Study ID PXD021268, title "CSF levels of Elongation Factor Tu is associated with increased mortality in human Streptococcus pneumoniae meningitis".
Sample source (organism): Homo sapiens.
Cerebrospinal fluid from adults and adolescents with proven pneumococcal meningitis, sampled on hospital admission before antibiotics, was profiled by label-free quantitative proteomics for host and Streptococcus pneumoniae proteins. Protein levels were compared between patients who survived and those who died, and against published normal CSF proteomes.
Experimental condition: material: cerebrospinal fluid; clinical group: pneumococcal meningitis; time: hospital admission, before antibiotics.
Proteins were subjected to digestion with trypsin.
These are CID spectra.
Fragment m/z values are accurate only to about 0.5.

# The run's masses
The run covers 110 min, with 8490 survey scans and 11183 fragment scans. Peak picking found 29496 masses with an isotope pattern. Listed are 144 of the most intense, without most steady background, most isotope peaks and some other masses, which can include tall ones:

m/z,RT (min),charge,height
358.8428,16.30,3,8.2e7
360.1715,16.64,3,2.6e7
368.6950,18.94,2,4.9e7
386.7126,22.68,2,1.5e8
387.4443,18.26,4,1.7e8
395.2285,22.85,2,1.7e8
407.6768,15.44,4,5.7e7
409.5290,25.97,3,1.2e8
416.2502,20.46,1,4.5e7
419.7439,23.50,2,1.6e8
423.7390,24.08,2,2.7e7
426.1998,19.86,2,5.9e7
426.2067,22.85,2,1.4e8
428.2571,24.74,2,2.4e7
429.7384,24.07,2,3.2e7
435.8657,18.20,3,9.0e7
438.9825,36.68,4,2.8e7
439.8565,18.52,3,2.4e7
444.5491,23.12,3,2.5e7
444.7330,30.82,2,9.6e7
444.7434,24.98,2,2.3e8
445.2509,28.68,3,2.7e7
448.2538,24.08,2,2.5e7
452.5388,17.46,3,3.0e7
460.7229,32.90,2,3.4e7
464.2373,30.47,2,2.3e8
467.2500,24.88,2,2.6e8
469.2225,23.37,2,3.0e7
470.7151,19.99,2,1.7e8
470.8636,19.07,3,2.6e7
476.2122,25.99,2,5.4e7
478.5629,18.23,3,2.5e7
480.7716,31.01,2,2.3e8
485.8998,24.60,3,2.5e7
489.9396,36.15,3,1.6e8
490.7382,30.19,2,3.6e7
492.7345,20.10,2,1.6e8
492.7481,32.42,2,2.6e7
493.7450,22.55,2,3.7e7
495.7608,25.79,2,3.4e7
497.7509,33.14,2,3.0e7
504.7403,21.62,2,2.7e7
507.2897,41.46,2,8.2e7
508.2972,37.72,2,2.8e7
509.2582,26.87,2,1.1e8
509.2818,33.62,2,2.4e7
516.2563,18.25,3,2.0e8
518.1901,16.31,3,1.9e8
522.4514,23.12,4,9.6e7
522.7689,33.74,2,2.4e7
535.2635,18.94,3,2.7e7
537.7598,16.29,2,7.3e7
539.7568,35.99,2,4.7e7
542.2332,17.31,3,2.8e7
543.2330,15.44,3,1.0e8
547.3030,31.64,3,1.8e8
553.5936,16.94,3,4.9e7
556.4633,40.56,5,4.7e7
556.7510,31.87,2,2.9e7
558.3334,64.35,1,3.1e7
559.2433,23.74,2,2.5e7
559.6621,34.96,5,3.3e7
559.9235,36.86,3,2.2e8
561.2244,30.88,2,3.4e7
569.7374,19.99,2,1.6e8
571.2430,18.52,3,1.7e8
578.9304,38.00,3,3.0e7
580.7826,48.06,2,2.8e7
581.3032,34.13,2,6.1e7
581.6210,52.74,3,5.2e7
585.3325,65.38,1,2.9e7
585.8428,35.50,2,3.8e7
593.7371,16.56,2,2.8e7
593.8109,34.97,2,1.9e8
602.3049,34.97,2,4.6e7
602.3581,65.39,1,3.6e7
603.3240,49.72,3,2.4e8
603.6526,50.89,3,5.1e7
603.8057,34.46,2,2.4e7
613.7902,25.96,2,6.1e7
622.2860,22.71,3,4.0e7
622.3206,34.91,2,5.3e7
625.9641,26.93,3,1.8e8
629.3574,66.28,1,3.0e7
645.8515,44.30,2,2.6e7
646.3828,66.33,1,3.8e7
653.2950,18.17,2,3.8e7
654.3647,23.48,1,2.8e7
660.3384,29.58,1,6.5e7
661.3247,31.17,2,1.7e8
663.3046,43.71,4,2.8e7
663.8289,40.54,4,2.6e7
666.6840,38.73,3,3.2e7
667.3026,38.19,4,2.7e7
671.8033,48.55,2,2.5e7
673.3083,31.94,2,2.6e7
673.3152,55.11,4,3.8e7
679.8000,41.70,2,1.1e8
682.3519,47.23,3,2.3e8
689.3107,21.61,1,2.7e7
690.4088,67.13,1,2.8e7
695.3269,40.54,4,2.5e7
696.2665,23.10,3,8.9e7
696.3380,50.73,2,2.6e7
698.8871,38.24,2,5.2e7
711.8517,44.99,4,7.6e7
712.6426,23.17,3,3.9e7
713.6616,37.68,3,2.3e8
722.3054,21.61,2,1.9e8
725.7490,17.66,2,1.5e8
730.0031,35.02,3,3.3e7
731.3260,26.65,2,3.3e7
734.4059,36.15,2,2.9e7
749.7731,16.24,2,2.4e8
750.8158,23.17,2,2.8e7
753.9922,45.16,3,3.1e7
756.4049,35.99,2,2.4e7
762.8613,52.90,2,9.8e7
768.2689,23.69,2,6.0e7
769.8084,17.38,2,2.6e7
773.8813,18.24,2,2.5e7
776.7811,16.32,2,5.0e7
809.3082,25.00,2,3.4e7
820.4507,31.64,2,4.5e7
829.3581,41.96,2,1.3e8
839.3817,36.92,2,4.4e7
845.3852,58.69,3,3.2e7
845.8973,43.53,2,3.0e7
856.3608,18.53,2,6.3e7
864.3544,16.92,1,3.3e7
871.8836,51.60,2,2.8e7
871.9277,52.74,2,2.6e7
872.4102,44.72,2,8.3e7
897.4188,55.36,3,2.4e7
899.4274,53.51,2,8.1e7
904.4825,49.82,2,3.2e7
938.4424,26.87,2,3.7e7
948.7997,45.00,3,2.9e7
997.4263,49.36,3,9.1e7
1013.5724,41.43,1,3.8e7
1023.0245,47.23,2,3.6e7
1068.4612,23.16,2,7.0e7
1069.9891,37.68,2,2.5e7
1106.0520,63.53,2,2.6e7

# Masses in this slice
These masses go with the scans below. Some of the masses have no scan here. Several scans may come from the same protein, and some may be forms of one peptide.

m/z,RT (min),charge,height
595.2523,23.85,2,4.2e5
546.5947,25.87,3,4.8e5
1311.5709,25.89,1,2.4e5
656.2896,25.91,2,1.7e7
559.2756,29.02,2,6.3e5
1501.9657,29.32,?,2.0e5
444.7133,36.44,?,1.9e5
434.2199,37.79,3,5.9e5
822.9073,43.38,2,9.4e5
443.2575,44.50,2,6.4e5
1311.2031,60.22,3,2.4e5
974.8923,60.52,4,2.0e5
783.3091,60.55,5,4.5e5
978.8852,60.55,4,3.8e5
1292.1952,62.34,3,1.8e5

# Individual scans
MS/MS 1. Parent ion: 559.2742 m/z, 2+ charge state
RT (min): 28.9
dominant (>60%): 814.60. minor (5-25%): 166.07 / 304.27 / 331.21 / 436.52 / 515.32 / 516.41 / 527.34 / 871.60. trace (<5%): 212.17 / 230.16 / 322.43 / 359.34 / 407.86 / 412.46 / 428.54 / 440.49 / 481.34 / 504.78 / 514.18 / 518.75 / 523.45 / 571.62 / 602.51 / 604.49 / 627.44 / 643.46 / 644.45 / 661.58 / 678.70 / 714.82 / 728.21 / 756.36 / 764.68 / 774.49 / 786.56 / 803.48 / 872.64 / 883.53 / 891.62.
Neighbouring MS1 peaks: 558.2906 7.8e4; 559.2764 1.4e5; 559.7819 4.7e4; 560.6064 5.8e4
Best match: [+57.0215]-VM[+15.9949]PIC[+57.0215]LPSK [90%]
Interpreted peaks:
331.21: y3
604.49: y5
359.34: y6^2
814.60: y7
407.86: y7^2
304.27: b2

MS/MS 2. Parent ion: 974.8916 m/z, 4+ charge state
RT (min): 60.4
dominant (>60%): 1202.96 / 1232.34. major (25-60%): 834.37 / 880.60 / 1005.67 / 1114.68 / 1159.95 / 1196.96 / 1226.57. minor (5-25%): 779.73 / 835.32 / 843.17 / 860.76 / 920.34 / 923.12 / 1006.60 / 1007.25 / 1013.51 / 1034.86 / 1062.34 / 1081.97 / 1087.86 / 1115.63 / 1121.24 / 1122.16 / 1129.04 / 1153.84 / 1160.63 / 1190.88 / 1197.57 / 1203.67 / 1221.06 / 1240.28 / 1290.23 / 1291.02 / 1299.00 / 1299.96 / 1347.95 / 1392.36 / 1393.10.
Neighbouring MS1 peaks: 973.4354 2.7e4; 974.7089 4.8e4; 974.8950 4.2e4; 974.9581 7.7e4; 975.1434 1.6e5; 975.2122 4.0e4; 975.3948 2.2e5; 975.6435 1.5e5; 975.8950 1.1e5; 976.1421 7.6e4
Best match: YQEDTC[+57.0215]YGDAGSAFAVHDLEEDTWYATGILSFDK + a sodium ion in place of a proton (+21.982 Da) (site open) [40%]; or none of these [60%]
Interpreted peaks:
779.73: y7
880.60: y8
1114.68: y10
834.37: y14^2
1347.95: y24^2
1087.86: y29^3
1159.95: y31^3
1202.96: y32^3
1203.67: b10
1299.00: b23^2
1392.36: b24^2
1290.23: b23-18^2

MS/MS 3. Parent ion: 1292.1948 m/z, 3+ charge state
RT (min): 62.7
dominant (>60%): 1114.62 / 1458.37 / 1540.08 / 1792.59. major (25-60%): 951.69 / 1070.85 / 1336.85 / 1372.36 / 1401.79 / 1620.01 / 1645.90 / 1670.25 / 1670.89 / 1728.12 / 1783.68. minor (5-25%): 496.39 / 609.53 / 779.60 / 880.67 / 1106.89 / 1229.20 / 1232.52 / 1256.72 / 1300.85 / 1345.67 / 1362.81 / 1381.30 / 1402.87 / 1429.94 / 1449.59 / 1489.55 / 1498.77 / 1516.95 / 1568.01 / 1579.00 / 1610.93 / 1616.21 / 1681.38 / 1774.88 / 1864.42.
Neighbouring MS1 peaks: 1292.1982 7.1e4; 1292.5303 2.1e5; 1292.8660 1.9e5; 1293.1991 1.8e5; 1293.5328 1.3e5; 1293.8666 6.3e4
Best match: YQEDTC[+57.0215]YGDAGSAFAVHDLEEDTWYATGILSFDK [99%]
Interpreted peaks:
496.39: y4
609.53: y5
779.60: y7
880.67: y8
951.69: y9
1114.62: y10
1300.85: y11
1401.79: y12
1516.95: y13
1645.90: y14
1774.88: y15
1070.85: y18^2
1336.85: y24^2
1372.36: y25^2
1429.94: y26^2
1458.37: y27^2
1540.08: y28^2
1620.01: y29^2
1670.25: y30^2
1728.12: y31^2
1792.59: y32^2
1381.30: b24^2
1610.93: y29-18^2
1681.38: b30-18^2
1106.89: b20-18^2 or b20-17^2
1489.55: b26-18^2 or b26-17^2
1402.87: y12 iso1

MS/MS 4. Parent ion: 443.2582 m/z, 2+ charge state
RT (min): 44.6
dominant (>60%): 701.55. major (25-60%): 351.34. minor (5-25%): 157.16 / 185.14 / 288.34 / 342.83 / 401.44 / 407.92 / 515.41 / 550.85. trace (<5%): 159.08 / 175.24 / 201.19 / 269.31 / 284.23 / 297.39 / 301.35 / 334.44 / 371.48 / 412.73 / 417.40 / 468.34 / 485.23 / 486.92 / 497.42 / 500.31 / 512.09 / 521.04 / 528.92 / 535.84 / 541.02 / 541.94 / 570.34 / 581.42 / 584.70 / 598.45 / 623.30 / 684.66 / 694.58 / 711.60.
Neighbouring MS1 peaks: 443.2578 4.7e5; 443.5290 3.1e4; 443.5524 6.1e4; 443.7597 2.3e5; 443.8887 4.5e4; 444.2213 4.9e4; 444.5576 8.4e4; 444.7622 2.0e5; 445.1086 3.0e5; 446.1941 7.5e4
Best match: AIWNLLR [99%]
Interpreted peaks:
175.24: y1
288.34: y2
401.44: y3
515.41: y4
701.55: y5
351.34: y5^2
407.92: y6^2
185.14: b2
485.23: b4
598.45: b5
711.60: b6
497.42: y4-18
581.42: b5-17
694.58: b6-17
157.16: a2 or y1-18
159.08: imm W

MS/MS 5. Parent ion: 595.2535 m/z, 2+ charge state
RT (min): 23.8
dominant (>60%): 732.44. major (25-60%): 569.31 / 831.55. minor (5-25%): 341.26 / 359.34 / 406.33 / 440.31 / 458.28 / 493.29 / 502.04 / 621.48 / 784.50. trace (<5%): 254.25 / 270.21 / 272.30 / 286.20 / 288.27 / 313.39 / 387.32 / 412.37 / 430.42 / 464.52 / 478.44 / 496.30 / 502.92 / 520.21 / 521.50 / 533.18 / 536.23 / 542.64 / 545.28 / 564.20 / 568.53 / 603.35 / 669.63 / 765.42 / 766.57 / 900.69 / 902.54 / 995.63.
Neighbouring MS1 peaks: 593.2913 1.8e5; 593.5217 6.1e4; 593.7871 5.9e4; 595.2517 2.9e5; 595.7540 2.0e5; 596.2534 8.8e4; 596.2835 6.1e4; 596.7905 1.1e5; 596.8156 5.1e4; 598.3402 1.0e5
Best match: ADTAVYYC[+57.0215]AR [99%]
Interpreted peaks:
406.33: y3
569.31: y4
732.44: y5
831.55: y6
902.54: y7
288.27: b3
359.34: b4
458.28: b5
621.48: b6
784.50: b7
493.29: y8-18^2
270.21: b3-18
341.26: b4-18
440.31: b5-18
603.35: b6-18
766.57: b7-18
430.42: a5

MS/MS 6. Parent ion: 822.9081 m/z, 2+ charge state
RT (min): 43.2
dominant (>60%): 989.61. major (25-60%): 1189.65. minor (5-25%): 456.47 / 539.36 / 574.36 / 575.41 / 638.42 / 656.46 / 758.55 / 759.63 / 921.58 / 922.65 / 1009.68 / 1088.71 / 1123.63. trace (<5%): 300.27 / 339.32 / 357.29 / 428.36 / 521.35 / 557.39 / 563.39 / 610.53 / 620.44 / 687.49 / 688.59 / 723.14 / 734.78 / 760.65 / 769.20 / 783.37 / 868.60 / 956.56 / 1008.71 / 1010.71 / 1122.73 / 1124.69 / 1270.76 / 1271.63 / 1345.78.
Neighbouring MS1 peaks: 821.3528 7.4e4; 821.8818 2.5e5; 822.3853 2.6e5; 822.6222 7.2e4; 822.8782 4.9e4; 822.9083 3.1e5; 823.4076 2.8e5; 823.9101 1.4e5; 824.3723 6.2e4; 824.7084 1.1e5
Best match: YYETVSDVLNSVKK [90%]
Interpreted peaks:
989.61: y9
1088.71: y10
1189.65: y11
456.47: b3
656.46: b5
357.29: y3-17
539.36: b4-18
638.42: b5-18
428.36: a3

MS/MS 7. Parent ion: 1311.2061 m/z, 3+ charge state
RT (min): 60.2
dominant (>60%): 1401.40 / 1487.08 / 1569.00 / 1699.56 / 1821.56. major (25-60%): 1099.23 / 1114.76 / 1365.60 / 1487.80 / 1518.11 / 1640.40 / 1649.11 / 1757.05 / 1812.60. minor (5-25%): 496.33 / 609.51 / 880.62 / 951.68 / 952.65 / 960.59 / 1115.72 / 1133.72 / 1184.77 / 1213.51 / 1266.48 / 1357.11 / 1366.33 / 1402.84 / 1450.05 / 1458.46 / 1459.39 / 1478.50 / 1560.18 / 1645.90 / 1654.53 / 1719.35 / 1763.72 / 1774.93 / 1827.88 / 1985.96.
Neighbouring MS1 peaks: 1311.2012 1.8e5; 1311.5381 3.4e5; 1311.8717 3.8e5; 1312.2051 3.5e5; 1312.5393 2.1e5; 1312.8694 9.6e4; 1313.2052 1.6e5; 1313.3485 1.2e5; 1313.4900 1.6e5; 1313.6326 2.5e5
Best match: YQEDTC[+57.0215]YGDAGSAFAVH[+57.0215]DLEEDTWYATGILSFDK [25%]; or YQEDTC[+57.0215]YGDAGSAFAVHD[+57.0215]LEEDTWYATGILSFDK [5%]; or none of these [70%]
These differ only in where the modification sits.
Interpreted peaks, assuming the first:
496.33: y4
609.51: y5
880.62: y8
951.68: y9
1114.76: y10
1645.90: y14
1774.93: y15
1099.23: y18^2
1365.60: y24^2
1458.46: y26^2
1487.08: y27^2
960.59: b7
1266.48: b22^2
1985.96: y17-17
952.65: y9 iso1
1115.72: y10 iso1

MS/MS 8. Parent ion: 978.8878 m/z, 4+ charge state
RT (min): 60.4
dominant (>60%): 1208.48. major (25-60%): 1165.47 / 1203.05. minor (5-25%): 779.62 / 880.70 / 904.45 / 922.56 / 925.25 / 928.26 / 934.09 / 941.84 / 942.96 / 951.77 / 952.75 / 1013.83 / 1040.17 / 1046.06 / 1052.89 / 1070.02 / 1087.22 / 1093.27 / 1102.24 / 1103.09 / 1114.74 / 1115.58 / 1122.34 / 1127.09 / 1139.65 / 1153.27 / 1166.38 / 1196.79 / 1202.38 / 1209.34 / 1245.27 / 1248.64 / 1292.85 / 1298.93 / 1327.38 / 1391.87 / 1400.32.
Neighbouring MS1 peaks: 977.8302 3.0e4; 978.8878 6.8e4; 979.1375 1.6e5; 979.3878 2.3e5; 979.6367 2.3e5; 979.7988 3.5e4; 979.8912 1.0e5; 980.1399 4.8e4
Best match: YQEDTC[+57.0215]YGDAGSAFAVHDLEEDTWYATGILSFDK, carrying a potassium ion in place of a proton (+37.956 Da) at an undetermined site [40%]; or none of these [60%]
Interpreted peaks:
779.62: y7
880.70: y8
951.77: y9
1114.74: y10
1327.38: y23^2
904.45: y24^3
1013.83: b18^2
1070.02: b19^2
1400.32: b24^2
1115.58: y10 iso1

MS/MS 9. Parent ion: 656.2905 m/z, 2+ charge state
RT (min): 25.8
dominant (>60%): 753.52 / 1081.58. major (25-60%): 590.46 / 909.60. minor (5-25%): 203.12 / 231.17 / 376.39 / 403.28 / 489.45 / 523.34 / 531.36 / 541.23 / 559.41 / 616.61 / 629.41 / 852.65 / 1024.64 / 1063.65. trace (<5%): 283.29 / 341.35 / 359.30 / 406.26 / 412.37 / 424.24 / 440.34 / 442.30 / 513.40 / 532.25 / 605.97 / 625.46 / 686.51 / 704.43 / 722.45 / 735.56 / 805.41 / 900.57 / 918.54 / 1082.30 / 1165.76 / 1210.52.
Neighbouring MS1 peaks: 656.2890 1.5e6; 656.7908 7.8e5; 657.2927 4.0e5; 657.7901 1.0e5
Best match: TEGDGVYTLNDK [99%]
Interpreted peaks:
376.39: y3
489.45: y4
590.46: y5
753.52: y6
852.65: y7
909.60: y8
1024.64: y9
1081.58: y10
605.97: y11^2
231.17: b2
403.28: b4
559.41: b6
722.45: b7
1165.76: b11
359.30: y3-17
735.56: y6-18
1063.65: y10-18
442.30: b5-18
704.43: b7-18
805.41: b8-18
918.54: b9-18
203.12: a2
531.36: a6
541.23: b6-18 or y10^2

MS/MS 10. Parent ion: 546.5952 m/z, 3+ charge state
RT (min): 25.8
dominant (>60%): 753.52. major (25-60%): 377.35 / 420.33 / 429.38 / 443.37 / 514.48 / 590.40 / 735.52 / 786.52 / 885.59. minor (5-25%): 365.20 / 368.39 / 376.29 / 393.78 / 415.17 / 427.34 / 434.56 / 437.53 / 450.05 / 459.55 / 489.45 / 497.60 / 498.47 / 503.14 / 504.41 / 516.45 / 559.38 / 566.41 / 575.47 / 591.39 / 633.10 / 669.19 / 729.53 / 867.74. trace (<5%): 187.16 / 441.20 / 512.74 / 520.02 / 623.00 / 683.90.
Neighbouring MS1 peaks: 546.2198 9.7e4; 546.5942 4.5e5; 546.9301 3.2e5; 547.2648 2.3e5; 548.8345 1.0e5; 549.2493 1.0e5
Best match: [+57.0215]-LRTEGDGVYTLNDK [45%]; or LRTE[+57.0215]GDGVYTLNDK [20%]; or LRTEGD[+57.0215]GVYTLNDK [5%]; or none of these [30%]
These differ only in where the modification sits.
Interpreted peaks, assuming the first:
376.29: y3
489.45: y4
590.40: y5
753.52: y6
377.35: y6^2
729.53: b6
786.52: b7
393.78: b7^2
885.59: b8
443.37: b8^2
575.47: b10^2
735.52: y6-18
434.56: b8-18^2
566.41: b10-18^2
623.00: b11-18^2
591.39: y5 iso1

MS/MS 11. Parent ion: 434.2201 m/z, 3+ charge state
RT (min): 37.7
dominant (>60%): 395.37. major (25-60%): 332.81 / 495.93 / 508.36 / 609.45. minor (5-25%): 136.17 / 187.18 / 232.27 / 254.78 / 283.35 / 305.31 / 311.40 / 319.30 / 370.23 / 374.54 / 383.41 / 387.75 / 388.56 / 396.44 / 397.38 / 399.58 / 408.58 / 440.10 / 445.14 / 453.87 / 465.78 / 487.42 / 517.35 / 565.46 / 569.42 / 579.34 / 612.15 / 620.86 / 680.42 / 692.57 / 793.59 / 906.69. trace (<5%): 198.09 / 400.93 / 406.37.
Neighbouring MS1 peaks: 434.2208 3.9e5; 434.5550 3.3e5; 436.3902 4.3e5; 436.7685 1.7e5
Best match: NAYIM[+15.9949]IAIYGR [98%]
Interpreted peaks:
232.27: y2
395.37: y3
508.36: y4
254.78: y4^2
579.34: y5
692.57: y6
609.45: b5
305.31: b5^2
793.59: b7
397.38: b7^2
906.69: b8
453.87: b8^2
445.14: b8-18^2
136.17: imm Y
396.44: y3 iso1

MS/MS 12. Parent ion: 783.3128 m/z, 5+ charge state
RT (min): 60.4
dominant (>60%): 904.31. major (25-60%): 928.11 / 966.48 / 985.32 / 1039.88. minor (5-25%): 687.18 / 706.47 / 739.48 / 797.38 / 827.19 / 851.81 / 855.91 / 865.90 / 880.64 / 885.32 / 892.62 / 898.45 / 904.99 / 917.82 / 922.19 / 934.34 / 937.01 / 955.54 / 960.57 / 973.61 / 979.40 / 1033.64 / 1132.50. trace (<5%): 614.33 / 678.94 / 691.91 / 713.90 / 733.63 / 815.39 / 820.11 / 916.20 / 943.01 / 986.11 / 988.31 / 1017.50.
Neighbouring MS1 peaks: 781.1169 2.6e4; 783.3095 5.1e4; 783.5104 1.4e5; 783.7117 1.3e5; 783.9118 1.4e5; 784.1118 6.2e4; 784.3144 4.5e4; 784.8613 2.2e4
Best match: not identified

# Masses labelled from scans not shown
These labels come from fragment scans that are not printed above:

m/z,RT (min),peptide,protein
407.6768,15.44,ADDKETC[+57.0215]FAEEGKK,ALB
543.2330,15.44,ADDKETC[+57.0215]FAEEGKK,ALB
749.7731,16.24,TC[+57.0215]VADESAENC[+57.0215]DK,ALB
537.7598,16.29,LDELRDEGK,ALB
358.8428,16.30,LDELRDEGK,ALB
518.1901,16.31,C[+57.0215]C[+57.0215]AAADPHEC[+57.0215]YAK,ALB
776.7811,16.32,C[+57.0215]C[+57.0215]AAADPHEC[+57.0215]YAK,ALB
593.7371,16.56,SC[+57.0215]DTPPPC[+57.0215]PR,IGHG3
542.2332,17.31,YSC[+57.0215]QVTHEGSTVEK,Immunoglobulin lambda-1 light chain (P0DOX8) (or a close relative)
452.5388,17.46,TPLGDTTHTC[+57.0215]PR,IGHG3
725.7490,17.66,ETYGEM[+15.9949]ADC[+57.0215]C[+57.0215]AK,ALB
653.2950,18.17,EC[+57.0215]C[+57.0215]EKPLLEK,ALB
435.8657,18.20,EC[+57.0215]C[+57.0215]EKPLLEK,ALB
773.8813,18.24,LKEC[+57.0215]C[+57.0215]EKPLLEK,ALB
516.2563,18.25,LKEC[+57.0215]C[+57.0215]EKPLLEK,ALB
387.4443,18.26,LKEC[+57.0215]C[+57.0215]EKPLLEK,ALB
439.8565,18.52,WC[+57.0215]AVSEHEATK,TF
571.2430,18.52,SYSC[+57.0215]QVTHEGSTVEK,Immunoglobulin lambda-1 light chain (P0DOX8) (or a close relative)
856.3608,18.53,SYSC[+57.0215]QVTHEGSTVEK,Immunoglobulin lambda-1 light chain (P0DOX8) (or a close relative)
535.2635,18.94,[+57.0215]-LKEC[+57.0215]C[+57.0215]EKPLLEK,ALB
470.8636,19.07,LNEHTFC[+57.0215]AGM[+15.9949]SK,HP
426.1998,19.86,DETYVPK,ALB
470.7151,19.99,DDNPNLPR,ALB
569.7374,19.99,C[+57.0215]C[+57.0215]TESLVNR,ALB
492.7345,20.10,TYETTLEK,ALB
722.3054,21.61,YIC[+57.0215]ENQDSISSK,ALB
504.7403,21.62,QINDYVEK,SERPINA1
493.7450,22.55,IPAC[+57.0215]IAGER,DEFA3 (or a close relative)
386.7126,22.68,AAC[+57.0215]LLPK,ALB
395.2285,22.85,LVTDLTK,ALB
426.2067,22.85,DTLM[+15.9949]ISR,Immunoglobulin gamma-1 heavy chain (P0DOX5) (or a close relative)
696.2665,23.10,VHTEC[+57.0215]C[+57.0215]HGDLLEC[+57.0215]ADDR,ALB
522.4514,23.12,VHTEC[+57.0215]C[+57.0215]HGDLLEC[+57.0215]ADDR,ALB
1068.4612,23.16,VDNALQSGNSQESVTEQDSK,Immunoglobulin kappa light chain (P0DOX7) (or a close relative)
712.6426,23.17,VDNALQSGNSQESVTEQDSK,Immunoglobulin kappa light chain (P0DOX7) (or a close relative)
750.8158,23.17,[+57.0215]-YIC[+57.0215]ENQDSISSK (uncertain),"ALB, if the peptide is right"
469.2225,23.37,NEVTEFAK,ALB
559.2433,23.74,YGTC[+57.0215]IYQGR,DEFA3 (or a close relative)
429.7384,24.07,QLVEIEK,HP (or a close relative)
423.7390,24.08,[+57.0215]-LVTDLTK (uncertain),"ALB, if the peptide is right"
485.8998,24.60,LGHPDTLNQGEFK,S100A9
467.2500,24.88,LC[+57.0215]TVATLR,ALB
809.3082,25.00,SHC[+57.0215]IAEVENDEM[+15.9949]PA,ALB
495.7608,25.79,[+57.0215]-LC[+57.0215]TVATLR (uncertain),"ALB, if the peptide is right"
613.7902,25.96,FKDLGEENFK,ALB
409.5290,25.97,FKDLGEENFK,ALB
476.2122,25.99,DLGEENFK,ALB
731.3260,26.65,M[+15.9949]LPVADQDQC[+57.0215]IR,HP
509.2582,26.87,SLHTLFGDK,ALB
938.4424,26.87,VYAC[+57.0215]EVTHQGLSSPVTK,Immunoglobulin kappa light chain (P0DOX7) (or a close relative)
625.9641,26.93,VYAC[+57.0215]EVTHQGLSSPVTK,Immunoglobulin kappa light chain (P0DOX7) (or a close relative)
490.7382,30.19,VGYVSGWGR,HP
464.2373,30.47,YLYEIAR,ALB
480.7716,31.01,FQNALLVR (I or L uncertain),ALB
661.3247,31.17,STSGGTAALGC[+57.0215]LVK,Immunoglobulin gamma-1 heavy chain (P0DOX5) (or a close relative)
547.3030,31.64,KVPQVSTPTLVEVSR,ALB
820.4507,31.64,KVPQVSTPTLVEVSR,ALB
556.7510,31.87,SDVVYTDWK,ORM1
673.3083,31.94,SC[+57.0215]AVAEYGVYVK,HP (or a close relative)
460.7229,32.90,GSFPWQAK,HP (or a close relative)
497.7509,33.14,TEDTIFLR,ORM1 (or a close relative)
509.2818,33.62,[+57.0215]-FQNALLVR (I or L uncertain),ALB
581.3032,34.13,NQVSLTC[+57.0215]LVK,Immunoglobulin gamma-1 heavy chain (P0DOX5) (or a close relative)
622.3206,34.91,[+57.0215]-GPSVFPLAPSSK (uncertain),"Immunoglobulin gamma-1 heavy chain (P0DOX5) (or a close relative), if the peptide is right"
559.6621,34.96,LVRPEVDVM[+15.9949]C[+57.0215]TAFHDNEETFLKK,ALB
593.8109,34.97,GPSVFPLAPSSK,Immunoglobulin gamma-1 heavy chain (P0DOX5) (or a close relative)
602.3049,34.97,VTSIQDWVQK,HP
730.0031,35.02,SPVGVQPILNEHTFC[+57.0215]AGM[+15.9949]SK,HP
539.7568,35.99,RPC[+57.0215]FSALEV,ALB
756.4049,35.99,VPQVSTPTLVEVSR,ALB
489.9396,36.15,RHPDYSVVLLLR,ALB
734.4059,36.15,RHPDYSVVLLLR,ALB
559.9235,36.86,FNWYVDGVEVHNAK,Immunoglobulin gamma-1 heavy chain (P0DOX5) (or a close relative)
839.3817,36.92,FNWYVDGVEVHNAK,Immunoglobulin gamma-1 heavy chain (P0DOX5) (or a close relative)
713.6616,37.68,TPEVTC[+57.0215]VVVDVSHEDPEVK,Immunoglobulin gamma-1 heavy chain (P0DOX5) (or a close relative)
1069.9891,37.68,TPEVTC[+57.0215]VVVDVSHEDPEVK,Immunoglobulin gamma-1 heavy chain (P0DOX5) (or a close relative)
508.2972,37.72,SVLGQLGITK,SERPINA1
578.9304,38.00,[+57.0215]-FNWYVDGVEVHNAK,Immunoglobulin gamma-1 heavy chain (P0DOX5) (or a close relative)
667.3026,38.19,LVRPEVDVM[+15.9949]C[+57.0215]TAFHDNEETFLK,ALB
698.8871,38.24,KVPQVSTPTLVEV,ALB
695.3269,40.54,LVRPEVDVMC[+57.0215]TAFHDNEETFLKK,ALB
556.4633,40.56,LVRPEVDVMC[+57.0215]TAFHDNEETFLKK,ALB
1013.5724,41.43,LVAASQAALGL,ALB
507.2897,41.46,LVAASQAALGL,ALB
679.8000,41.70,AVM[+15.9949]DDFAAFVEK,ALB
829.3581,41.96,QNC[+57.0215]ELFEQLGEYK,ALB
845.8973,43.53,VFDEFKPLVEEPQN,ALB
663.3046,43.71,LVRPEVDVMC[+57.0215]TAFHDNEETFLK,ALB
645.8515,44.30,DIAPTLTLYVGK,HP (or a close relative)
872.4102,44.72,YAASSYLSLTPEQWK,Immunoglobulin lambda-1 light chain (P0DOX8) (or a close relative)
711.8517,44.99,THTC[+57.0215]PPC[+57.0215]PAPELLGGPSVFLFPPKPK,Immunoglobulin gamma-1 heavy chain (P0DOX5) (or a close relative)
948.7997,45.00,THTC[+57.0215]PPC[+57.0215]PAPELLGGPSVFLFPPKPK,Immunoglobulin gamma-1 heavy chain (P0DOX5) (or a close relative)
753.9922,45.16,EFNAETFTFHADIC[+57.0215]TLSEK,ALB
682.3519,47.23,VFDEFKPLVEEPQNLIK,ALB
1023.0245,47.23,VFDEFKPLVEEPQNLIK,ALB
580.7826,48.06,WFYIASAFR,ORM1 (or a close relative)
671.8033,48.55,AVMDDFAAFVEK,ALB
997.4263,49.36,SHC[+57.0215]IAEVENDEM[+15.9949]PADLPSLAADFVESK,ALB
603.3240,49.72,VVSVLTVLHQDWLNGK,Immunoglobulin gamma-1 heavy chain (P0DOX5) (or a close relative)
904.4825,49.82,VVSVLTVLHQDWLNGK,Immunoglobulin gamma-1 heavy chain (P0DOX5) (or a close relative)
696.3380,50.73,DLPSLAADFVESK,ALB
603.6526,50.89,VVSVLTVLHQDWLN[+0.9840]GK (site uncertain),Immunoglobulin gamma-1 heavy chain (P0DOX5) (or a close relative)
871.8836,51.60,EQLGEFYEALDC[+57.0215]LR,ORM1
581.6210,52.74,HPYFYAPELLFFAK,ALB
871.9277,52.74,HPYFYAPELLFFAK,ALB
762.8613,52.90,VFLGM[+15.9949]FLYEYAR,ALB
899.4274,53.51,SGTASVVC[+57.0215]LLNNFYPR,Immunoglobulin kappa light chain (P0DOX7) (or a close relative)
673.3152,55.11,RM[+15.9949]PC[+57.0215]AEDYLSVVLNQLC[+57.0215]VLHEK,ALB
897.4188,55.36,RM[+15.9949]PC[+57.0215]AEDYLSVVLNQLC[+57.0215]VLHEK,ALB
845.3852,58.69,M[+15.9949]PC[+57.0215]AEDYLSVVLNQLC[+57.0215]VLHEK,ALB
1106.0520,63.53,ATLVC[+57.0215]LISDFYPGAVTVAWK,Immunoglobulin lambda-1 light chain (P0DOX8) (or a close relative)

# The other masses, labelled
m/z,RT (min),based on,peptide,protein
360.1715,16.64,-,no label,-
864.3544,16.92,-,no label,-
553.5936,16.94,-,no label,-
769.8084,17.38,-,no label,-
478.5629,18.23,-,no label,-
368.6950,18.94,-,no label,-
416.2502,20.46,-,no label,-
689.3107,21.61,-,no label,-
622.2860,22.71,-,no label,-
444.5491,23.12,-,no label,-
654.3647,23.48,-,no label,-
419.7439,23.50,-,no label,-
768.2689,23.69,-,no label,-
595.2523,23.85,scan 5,ADTAVYYC[+57.0215]AR,IGHV4-34 (or a close relative)
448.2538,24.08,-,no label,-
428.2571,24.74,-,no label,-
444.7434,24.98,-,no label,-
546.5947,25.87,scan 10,[+57.0215]-LRTEGDGVYTLNDK (only a guess),"HP (or a close relative), if the peptide is right"
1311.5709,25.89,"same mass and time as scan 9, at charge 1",TEGDGVYTLNDK,HP (or a close relative)
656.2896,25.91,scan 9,TEGDGVYTLNDK,HP (or a close relative)
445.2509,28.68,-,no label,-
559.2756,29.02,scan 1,[+57.0215]-VM[+15.9949]PIC[+57.0215]LPSK,HP (or a close relative)
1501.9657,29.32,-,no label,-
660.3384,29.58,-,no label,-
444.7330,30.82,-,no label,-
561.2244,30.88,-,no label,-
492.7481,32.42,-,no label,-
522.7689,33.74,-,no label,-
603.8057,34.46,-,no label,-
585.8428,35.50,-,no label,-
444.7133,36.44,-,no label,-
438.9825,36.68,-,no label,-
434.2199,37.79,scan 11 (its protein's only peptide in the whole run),NAYIM[+15.9949]IAIYGR,SLC44A5 (rests on one peptide)
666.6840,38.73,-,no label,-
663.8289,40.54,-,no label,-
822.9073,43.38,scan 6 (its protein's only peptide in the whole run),YYETVSDVLNSVKK,COG2 (rests on one peptide)
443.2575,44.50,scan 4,AIWNLLR,LTF
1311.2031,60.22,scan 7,YQEDTC[+57.0215]YGDAGSAFAVH[+57.0215]DLEEDTWYATGILSFDK (only a guess),"HP, if the peptide is right"
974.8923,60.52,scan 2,YQEDTC[+57.0215]YGDAGSAFAVHDLEEDTWYATGILSFDK + a sodium ion in place of a proton (+21.982 Da) (site open) (only a guess),"HP, if the peptide is right"
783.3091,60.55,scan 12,no label,-
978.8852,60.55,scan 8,YQEDTC[+57.0215]YGDAGSAFAVHDLEEDTWYATGILSFDK + a potassium ion in place of a proton (+37.956 Da) (site open) (only a guess),"HP, if the peptide is right"
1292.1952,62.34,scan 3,YQEDTC[+57.0215]YGDAGSAFAVHDLEEDTWYATGILSFDK,HP
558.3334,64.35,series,"likely a PEG-type polymer or detergent, one of a series 44.026 Da apart in neutral mass",-
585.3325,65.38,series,"likely a PEG-type polymer or detergent, one of a series 44.026 Da apart in neutral mass",-
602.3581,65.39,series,"likely a PEG-type polymer or detergent, one of a series 44.026 Da apart in neutral mass",-
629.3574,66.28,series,"likely a PEG-type polymer or detergent, one of a series 44.026 Da apart in neutral mass",-
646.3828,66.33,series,"likely a PEG-type polymer or detergent, one of a series 44.026 Da apart in neutral mass",-
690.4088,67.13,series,"likely a PEG-type polymer or detergent, one of a series 44.026 Da apart in neutral mass",-

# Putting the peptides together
- Scans 1, 3 and 9: 3 peptides of Haptoglobin (HP, P00738). These scans cover residues 60-71, 262-270 and 346-379 of its 406 residues. 2 of the peptides could also come from a close relative. Scans 2, 7, 8 and 10 may belong here too.